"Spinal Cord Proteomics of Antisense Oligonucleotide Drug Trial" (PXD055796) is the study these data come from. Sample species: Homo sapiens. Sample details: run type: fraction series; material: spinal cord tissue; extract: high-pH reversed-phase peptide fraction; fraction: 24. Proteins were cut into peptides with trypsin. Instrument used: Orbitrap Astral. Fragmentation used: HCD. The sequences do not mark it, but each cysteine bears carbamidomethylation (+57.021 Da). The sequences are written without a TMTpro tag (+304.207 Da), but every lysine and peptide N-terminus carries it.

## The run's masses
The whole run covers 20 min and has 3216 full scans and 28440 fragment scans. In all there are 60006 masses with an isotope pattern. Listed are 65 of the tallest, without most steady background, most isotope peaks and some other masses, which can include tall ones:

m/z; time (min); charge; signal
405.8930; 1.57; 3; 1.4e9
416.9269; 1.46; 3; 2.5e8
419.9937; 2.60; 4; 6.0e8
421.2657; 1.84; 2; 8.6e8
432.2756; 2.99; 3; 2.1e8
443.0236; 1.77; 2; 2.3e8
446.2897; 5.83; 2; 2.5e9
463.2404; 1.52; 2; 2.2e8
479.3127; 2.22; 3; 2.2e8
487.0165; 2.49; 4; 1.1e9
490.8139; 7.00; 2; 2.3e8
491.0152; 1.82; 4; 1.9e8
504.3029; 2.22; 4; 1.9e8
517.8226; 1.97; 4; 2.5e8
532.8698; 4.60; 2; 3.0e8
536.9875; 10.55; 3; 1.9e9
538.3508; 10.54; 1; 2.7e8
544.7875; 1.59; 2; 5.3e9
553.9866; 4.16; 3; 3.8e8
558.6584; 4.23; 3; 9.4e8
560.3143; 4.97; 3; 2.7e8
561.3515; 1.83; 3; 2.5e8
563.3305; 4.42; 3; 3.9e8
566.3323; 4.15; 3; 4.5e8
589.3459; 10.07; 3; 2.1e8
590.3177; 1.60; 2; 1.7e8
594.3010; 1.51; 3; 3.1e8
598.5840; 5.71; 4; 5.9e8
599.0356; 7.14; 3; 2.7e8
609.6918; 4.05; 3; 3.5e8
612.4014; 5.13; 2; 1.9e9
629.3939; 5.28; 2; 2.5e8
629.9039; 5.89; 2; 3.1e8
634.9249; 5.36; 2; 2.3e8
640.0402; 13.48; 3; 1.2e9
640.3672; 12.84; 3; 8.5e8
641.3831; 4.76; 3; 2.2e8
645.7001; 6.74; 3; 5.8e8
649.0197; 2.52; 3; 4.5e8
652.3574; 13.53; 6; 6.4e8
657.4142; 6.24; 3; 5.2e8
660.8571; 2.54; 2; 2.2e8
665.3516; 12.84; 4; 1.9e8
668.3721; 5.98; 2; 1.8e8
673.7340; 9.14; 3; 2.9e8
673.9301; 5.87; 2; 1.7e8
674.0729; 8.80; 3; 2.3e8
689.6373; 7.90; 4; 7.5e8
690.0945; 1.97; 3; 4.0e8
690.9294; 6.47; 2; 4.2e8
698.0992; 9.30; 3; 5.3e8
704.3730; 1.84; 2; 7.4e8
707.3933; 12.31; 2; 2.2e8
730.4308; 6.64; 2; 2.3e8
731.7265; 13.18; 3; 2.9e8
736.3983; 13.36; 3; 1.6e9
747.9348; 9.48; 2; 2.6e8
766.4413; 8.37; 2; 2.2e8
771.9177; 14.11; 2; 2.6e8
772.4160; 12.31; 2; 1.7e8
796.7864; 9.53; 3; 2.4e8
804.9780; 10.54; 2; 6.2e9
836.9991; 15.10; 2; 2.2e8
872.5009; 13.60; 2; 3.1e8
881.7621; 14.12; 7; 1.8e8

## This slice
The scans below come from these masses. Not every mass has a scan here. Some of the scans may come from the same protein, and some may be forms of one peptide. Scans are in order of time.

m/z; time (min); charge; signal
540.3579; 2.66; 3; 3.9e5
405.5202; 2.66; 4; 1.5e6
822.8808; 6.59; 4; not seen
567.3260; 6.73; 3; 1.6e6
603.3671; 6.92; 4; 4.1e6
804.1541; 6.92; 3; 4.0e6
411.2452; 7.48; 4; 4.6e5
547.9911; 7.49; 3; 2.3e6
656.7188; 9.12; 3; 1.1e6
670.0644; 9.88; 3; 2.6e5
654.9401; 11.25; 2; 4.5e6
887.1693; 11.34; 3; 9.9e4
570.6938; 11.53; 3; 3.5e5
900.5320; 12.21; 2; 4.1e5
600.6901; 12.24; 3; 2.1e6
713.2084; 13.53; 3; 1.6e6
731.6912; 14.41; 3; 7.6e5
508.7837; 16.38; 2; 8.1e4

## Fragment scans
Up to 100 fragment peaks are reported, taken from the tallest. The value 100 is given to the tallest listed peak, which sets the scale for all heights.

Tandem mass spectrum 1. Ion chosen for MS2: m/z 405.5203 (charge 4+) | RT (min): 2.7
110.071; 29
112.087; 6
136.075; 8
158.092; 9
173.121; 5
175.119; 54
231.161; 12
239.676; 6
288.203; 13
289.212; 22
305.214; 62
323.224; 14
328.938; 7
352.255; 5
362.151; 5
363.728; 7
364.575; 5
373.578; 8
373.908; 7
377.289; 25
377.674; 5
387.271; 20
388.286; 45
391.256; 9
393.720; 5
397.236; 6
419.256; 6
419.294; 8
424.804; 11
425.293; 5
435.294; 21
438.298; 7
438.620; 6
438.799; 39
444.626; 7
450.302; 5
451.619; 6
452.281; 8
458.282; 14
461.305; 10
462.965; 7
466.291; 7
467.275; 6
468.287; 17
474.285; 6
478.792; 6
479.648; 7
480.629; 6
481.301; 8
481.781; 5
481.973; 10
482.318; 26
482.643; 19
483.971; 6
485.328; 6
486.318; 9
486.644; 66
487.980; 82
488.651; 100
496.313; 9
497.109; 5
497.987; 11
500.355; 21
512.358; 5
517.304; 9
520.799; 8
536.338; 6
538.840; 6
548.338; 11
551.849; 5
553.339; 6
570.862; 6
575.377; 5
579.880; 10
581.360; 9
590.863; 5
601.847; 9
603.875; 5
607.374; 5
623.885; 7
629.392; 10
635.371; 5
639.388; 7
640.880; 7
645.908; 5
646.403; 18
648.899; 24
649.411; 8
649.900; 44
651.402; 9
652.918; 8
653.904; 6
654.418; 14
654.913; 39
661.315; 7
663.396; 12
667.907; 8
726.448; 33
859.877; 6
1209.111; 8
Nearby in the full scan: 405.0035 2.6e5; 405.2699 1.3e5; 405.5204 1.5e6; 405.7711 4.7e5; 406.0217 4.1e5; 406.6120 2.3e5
Suggested sequence: RKPELVLR
Probability: 0.99
Peak annotations: cleaved tag at 305.21, y1 at 175.12, b2-NH3 2+ at 438.80, y6 at 726.45, b7 3+ at 482.32, y4 at 500.36, y3 at 387.27, y2 at 288.20, b1 2+ at 231.16, y7 2+ at 579.88, y5 at 629.39, y1-NH3 at 158.09, b6 3+ at 444.63, b4 3+ at 373.91, y6 2+ at 363.73, immonium R-NH3 at 112.09, b4-NH3 2+ at 551.85

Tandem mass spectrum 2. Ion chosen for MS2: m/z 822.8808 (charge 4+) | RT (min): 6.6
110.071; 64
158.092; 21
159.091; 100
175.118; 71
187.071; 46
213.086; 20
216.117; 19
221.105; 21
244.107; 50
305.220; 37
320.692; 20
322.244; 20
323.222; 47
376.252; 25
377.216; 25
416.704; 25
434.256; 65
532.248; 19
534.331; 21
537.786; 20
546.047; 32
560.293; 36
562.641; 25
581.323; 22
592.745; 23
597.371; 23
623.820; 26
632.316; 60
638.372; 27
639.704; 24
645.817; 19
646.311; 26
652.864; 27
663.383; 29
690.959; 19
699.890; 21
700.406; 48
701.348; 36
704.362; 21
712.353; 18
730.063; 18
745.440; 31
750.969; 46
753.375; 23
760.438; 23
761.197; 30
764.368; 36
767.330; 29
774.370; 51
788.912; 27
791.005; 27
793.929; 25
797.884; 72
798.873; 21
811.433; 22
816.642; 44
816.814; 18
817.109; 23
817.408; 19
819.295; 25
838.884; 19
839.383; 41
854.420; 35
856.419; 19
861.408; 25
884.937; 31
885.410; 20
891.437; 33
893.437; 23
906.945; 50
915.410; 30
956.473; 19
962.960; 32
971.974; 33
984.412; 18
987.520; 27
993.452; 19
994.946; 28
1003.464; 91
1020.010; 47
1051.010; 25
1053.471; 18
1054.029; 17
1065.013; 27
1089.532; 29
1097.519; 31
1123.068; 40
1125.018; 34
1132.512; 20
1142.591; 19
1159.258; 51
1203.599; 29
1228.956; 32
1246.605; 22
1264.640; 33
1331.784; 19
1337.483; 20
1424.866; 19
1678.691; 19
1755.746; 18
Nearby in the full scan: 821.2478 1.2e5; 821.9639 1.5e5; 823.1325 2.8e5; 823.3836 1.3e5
Suggested sequence: EFGDTGEGWETVEM[+15.9949]HPAYTEEELRR
Probability: 0.90
Peak annotations: immonium W at 159.09, y16 2+ at 1003.46, y1 at 175.12, b1 at 434.26, immonium H at 110.07, y10 2+ at 632.32, y12 2+ at 774.37, b5 at 854.42, y18 2+ at 1125.02, b8 at 1097.52, y16-NH3 2+ at 994.95, b6-H2O at 893.44, b4 at 753.38, y10-NH3 at 1246.61, b2 at 581.32, y1-NH3 at 158.09, y13 2+ at 838.88

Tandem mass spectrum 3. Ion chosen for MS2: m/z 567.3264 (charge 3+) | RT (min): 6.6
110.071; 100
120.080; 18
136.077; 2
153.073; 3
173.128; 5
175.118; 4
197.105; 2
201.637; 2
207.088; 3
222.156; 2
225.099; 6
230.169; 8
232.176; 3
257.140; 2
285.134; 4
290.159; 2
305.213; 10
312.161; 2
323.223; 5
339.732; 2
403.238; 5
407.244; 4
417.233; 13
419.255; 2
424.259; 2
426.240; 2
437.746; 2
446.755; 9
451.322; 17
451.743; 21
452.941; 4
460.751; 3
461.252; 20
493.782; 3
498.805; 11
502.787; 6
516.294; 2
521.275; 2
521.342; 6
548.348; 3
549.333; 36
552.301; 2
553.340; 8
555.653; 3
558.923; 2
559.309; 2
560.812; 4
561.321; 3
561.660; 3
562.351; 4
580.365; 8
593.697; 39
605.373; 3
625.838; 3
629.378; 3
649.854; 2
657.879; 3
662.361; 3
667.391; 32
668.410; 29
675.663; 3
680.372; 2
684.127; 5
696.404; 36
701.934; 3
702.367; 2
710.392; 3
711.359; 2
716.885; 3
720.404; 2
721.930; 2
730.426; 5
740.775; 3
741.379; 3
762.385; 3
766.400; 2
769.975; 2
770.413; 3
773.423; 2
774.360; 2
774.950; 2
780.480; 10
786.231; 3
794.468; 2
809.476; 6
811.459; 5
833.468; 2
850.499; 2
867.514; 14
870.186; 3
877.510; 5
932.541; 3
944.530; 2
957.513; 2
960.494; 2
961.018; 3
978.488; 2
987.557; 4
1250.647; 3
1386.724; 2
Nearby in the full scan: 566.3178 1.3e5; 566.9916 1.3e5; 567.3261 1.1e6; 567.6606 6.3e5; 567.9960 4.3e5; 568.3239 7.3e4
Suggested sequence: no peptide assigned

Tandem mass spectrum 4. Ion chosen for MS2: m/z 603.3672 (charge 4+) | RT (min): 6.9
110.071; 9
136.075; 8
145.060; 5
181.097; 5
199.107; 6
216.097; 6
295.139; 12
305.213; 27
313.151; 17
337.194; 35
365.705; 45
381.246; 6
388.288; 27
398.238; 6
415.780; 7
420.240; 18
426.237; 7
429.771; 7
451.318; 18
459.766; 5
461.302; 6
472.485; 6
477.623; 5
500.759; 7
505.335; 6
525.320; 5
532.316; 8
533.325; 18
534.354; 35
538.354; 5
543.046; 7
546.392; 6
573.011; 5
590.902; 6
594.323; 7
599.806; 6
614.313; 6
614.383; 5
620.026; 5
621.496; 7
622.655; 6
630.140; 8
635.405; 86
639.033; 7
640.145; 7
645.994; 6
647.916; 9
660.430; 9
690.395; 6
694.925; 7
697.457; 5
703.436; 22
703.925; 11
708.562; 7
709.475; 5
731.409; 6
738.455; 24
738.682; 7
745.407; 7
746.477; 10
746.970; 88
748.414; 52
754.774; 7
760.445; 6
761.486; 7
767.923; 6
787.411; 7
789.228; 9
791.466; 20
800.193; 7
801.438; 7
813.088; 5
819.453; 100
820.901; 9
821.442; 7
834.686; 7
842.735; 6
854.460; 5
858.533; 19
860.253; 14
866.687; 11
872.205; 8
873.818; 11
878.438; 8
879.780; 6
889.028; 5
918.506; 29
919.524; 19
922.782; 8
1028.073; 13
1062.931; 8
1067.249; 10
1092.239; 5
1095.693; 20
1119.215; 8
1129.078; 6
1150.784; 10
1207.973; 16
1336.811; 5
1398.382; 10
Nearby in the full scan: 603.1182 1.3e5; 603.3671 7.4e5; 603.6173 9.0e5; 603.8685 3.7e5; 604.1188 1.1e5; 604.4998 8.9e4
Suggested sequence: DLASGAVPTNLKPSK
Probability: 0.99
Peak annotations: b6 at 819.45, y8 2+ at 746.97, y3 at 635.41, b5 at 748.41, y4 2+ at 534.35, cleaved tag at 305.21, y8-NH3 2+ at 738.46, int PTNLK at 858.53, b2 at 533.33, y1 at 451.32, b1 at 420.24, int PTN at 313.15, int PTN-H2O at 295.14, y6 2+ at 647.92, int TNLK at 761.49, b6-H2O at 801.44, int PTNL at 426.24, a2 at 505.34, int ASG at 216.10, y5 2+ at 590.90, y2 at 538.35

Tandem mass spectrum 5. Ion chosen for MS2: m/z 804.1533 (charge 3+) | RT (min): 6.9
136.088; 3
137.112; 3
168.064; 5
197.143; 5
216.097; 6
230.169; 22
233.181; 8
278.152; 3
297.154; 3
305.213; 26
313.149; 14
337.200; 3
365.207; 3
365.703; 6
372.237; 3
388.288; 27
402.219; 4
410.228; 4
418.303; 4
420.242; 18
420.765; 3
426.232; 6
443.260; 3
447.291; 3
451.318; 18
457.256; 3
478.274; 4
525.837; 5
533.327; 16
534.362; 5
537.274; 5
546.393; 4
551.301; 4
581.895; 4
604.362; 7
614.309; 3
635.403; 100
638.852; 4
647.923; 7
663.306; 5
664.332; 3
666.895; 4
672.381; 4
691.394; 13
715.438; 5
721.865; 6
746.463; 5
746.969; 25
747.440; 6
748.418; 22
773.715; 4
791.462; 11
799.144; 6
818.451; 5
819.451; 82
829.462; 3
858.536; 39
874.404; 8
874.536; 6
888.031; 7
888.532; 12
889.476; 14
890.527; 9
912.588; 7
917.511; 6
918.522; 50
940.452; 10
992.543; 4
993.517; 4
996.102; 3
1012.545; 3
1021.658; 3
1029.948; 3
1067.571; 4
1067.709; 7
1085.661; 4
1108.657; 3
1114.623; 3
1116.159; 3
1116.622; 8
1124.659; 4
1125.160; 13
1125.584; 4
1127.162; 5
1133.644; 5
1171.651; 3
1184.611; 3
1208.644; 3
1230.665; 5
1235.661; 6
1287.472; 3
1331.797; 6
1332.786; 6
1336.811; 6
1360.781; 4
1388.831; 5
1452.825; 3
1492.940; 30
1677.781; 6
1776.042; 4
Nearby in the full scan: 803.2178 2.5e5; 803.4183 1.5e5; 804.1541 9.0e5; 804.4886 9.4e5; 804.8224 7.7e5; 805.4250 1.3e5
Same neutral mass as scan 4, at another charge and at about the same time. Shared peaks include that scan's b2, b5, b6, y1, y3, y4 2+, y6 2+ and y8 2+.
Suggested sequence: DLASGAVPTNLKPSK
Probability: 0.99
Peak annotations: y3 at 635.40, b6 at 819.45, b7 at 918.52, int PTNLK at 858.54, y8 at 1492.94, cleaved tag at 305.21, y8 2+ at 746.97, b5 at 748.42, b1 at 420.24, y1 at 451.32, b2 at 533.33, int PTN at 313.15, b4 at 691.39, b12 2+ at 888.53, a6 at 791.46, a7 at 890.53, b9 at 1116.62, b3 at 604.36, y6 2+ at 647.92, y4 at 1067.71, int PTNL at 426.23, int TN at 216.10, b10 at 1230.67, y4-NH3 2+ at 525.84, y4 2+ at 534.36, int LK at 546.39, b12 at 1776.04, y5-H2O 2+ at 581.90, y14 2+ at 996.10

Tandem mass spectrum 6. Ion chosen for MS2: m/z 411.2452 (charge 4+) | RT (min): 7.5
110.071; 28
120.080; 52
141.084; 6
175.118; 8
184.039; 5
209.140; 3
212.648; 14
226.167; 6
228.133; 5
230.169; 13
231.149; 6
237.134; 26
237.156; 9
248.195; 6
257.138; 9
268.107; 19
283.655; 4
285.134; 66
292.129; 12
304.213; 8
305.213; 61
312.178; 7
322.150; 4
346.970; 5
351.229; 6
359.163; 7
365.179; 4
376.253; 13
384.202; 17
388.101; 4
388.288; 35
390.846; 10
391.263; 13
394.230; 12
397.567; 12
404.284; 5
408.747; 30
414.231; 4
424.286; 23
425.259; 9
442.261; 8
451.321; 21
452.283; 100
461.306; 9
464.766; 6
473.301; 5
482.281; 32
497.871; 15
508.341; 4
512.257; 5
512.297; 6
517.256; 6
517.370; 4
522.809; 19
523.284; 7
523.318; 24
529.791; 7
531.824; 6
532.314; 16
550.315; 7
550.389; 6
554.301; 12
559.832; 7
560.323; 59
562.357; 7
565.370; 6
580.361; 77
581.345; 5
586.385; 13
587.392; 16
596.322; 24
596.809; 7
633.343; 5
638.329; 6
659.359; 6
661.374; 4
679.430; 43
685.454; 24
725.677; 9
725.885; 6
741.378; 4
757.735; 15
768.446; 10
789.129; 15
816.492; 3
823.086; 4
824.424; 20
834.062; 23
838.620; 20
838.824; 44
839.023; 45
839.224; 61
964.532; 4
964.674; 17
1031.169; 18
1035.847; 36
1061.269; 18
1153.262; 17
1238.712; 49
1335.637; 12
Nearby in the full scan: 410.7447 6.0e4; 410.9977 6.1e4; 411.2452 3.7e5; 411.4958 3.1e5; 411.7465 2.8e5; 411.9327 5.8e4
Suggested sequence: FAGVFHVEK
Probability: 0.99
Peak annotations: b1 at 452.28, y2 at 580.36, cleaved tag at 305.21, y7 2+ at 560.32, immonium F at 120.08, y3 at 679.43, b6 2+ at 482.28, y4 2+ at 408.75, immonium H at 110.07, b2 at 523.32, b8 2+ at 596.32, a1 at 424.29, y1 at 451.32, b7-H2O 2+ at 522.81, int VFH at 384.20, y8 3+ at 397.57, y2-H2O at 562.36, y1 2+ at 226.17, y6 2+ at 531.82, int AGV at 228.13, y4 at 816.49

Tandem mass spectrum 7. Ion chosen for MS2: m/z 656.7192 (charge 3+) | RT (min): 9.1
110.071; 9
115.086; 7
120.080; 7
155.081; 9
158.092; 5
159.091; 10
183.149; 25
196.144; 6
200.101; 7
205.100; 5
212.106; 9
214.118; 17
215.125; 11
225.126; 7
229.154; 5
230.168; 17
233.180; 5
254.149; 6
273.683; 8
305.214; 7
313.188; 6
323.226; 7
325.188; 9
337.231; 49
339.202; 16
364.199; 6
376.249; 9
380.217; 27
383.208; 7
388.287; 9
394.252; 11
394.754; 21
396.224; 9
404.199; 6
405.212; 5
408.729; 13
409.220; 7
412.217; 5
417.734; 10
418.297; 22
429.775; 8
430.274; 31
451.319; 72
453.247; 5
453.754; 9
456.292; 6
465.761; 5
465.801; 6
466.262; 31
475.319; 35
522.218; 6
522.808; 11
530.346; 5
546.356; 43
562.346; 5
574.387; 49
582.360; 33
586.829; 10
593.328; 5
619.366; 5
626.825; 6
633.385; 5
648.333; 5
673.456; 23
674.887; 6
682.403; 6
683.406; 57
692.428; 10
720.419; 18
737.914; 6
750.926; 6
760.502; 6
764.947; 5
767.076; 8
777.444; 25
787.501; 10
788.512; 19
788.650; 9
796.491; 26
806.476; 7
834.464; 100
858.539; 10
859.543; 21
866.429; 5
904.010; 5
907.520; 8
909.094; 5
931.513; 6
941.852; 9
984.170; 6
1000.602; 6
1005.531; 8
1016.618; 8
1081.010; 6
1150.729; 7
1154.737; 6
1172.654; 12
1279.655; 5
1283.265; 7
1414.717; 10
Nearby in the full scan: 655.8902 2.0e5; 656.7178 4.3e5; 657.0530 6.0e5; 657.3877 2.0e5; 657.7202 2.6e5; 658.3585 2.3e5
Suggested sequence: IQSSGGPLQITMK
Probability: 0.99
Peak annotations: b6 at 834.46, y1 at 451.32, y3 at 683.41, b2 at 546.36, y2 at 582.36, y4 at 796.49, b5 at 777.44, b1 at 418.30, b4 at 720.42, int PLQ at 339.20, b9 at 1172.65, a4 at 692.43, int GPLQ at 396.22, int GGPL at 325.19, y5-NH3 at 907.52, cleaved tag at 305.21, b7 at 931.51, b3 at 633.39

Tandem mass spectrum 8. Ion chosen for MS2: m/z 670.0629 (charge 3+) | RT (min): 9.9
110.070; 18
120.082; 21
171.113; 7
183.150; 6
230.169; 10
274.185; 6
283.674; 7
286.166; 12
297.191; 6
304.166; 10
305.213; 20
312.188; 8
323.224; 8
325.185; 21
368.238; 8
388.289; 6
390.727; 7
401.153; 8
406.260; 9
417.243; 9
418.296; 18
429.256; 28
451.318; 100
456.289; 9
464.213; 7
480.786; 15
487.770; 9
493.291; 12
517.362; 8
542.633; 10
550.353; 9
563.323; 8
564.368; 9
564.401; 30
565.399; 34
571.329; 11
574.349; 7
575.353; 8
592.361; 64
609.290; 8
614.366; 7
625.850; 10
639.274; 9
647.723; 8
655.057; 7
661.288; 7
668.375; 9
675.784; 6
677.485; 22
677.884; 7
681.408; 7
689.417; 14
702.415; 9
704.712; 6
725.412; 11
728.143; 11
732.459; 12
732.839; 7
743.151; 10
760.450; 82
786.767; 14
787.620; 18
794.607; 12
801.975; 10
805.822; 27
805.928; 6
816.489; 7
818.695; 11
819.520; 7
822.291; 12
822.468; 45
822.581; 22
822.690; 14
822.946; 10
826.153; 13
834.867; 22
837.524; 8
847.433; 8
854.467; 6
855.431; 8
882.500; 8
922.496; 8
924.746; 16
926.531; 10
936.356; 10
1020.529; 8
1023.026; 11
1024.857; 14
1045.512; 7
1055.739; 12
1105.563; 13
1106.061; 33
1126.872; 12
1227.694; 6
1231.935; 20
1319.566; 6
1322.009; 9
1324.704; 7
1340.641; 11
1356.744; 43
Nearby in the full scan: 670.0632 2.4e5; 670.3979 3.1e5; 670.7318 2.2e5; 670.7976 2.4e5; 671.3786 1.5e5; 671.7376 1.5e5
Suggested sequence: TSVPAPLNSCLLK
Probability: 0.99
Peak annotations: y1 at 451.32, b5 at 760.45, b3 at 592.36, y2 at 564.40, y3 at 677.49, int PLN at 325.19, cleaved tag at 305.21, b4 at 689.42, a5 at 732.46, b2 at 493.29, a3 at 564.37, b1 at 406.26, y4 at 837.52, b3-H2O at 574.35

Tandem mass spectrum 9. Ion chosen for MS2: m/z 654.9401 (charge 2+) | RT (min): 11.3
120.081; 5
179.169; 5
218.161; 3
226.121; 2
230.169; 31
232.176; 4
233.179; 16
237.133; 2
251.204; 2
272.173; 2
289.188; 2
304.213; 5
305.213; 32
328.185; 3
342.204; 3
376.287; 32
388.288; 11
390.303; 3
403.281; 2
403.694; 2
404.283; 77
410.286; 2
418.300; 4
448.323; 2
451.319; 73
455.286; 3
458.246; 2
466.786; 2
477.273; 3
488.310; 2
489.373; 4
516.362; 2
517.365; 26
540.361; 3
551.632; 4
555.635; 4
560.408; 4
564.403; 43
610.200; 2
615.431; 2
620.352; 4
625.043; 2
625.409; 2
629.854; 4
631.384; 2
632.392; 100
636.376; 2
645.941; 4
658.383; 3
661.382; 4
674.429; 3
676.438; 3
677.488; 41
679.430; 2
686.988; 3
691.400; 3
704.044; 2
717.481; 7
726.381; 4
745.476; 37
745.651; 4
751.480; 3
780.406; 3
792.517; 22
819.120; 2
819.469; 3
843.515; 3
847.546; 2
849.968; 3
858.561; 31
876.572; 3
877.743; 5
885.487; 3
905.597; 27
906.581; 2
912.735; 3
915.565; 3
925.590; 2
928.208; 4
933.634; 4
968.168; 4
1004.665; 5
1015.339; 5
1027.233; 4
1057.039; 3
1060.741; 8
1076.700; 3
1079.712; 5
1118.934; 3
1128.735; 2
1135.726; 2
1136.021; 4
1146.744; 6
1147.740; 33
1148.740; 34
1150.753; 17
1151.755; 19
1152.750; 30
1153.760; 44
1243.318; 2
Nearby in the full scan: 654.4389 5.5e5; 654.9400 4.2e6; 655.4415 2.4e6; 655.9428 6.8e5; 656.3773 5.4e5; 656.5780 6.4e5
Suggested sequence: no confident match

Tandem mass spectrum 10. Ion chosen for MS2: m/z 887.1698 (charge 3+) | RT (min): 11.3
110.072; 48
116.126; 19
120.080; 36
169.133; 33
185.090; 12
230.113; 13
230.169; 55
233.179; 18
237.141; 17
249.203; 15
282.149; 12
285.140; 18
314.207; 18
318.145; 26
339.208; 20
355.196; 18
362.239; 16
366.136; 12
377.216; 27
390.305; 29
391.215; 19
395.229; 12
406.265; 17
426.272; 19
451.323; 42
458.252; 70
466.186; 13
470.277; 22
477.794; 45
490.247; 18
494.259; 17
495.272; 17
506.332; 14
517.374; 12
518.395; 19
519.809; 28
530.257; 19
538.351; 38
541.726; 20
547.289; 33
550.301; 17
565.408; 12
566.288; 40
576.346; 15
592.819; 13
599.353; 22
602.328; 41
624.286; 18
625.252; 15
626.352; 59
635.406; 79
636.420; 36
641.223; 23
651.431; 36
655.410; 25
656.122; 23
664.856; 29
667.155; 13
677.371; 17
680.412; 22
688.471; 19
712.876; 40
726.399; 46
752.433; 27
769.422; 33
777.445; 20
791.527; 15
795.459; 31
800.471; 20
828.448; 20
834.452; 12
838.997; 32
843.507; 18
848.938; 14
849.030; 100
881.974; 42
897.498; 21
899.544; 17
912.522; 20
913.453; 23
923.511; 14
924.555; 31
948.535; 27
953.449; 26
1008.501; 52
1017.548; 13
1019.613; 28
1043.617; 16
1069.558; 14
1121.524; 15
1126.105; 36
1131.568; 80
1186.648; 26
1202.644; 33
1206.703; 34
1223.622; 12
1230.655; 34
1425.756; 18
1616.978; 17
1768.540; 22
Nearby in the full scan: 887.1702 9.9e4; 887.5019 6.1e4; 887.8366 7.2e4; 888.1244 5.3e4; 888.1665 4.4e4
Suggested sequence: LSSWHTDVPPISSTLVPSK
Probability: 0.55
Alternatives: something unlisted (0.45)
Peak annotations: b7 at 1131.57, y3 at 635.41, b5 2+ at 458.25, immonium H at 110.07, y1 at 451.32, b10 2+ at 712.88, b7 2+ at 566.29, y2 at 538.35, b8 at 1230.66, a8 at 1202.64, b11 2+ at 769.42, a1 at 390.31, b5-H2O at 897.50, int TLV at 314.21, y17-NH3 2+ at 1069.56, int PPIS at 395.23

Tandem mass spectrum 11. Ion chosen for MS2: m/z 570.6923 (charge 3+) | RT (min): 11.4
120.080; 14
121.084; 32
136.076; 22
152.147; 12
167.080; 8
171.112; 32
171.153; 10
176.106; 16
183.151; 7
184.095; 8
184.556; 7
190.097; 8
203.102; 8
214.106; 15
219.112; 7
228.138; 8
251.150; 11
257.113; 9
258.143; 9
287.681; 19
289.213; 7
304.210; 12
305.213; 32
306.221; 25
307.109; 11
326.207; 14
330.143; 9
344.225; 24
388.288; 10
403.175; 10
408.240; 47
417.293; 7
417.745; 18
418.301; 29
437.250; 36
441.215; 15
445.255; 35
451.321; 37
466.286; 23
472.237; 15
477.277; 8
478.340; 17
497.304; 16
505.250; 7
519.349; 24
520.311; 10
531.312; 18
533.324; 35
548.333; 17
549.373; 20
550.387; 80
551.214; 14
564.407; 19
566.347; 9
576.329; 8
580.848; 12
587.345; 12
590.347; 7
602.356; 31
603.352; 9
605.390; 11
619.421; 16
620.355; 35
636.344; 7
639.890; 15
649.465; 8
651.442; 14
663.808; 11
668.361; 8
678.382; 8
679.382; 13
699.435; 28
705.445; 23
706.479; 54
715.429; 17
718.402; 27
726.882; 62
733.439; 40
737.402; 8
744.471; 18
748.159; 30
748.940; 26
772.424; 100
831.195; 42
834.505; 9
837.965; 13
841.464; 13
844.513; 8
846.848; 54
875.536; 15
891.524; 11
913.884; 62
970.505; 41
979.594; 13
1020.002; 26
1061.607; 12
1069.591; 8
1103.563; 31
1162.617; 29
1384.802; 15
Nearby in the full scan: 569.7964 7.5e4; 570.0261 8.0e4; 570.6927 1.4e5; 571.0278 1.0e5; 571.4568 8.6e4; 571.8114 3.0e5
Suggested sequence: IDSLTGLGVVK
Probability: 0.99
Peak annotations: y2 at 550.39, y4 at 706.48, b4 at 733.44, y1 at 451.32, b3 at 620.36, b2 at 533.32, cleaved tag at 305.21, b3-H2O at 602.36, b1 at 418.30, a4 at 705.45, b4-H2O at 715.43, b8 at 1061.61, b6 at 891.52, b5 at 834.51, y3 at 649.47

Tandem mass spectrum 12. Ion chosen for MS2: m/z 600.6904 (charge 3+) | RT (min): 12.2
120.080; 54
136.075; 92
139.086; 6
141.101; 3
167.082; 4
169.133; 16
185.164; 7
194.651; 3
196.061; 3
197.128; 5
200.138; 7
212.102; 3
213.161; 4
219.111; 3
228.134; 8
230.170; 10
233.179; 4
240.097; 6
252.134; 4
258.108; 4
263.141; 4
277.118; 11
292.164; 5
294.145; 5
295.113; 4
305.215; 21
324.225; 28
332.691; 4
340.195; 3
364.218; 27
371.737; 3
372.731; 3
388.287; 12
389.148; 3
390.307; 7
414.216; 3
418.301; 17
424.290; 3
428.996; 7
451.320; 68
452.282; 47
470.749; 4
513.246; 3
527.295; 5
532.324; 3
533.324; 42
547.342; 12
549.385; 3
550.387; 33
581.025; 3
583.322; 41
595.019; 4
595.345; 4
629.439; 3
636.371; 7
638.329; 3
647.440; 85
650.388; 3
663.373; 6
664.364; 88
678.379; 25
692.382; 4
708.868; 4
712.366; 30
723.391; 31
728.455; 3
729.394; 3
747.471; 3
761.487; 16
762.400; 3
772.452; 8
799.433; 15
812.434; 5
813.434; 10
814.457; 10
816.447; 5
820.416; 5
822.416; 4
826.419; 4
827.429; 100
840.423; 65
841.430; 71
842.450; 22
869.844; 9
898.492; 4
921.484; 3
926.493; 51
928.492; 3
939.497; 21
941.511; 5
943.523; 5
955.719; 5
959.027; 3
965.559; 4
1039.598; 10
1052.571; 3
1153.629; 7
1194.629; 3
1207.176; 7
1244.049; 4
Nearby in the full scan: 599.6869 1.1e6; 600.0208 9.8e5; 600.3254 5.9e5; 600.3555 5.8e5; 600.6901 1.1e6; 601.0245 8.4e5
Suggested sequence: LDMYVLNPVK
Probability: 0.99
Peak annotations: b4 at 827.43, immonium Y at 136.08, b3 at 664.36, y3 at 647.44, y1 at 451.32, b5 at 926.49, b2 at 533.32, y2 at 550.39, y3 2+ at 324.23, cleaved tag at 305.22, b1 at 418.30, y4 at 761.49, int PV-CO at 169.13, a4 at 799.43, int LN at 228.13, int VL-CO at 185.16, a1 at 390.31, b7 at 1153.63, a3 at 636.37, int LN-CO at 200.14, int PV at 197.13, int YV at 263.14, int VL at 213.16, precursor-NH3 3+ at 595.02, int MY at 295.11, int NP at 212.10, y4-NH3 2+ at 372.73

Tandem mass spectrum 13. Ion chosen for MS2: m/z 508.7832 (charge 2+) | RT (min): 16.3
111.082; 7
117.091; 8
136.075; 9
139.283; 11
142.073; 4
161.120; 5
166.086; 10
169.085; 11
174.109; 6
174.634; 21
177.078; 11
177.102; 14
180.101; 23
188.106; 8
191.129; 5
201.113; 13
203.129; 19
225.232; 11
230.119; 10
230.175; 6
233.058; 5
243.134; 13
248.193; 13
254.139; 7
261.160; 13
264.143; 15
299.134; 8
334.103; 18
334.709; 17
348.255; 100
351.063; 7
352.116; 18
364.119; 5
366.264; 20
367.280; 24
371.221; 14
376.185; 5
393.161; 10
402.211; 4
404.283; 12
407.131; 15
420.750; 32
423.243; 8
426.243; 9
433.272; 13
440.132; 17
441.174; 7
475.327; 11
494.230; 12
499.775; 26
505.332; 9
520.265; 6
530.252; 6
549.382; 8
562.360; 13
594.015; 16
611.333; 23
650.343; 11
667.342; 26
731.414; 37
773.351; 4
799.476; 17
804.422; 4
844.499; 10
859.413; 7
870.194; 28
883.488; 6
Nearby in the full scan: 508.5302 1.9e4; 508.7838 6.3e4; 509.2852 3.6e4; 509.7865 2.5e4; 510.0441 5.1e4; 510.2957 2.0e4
Suggested sequence: no confident match

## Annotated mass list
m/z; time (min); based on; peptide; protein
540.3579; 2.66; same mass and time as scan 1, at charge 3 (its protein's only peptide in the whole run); RKPELVLR; CYP4F2 (or a close relative) (rests on one peptide)
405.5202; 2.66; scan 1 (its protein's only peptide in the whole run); RKPELVLR; CYP4F2 (or a close relative) (rests on one peptide)
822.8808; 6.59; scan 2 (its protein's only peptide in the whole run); EFGDTGEGWETVEM[+15.9949]HPAYTEEELRR; NUCB1 (rests on one peptide)
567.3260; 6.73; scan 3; no label; -
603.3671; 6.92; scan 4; DLASGAVPTNLKPSK; MAP1A
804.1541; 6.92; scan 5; DLASGAVPTNLKPSK; MAP1A
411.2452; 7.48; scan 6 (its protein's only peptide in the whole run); FAGVFHVEK; CD44 (rests on one peptide)
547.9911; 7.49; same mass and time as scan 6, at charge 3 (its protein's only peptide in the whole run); FAGVFHVEK; CD44 (rests on one peptide)
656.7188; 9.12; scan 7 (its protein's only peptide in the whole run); IQSSGGPLQITMK; PPCS (rests on one peptide)
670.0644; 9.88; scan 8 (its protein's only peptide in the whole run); TSVPAPLNSCLLK; GTF3C4 (rests on one peptide)
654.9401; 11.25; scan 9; no label; -
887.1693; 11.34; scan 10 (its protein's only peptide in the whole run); LSSWHTDVPPISSTLVPSK (uncertain); CEP97, if the peptide is right (rests on one peptide)
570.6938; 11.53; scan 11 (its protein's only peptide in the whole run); IDSLTGLGVVK; HERC2 (rests on one peptide)
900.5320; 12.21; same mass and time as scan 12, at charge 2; LDMYVLNPVK; MAP1A
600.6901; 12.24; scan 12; LDMYVLNPVK; MAP1A
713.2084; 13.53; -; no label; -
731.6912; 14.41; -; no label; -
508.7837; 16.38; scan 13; no label; -

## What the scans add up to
- Scans 4, 5 and 12: 2 peptides of Microtubule-associated protein 1A (MAP1A, P78559). These scans cover residues 198-207 and 298-312 of its 2803 residues.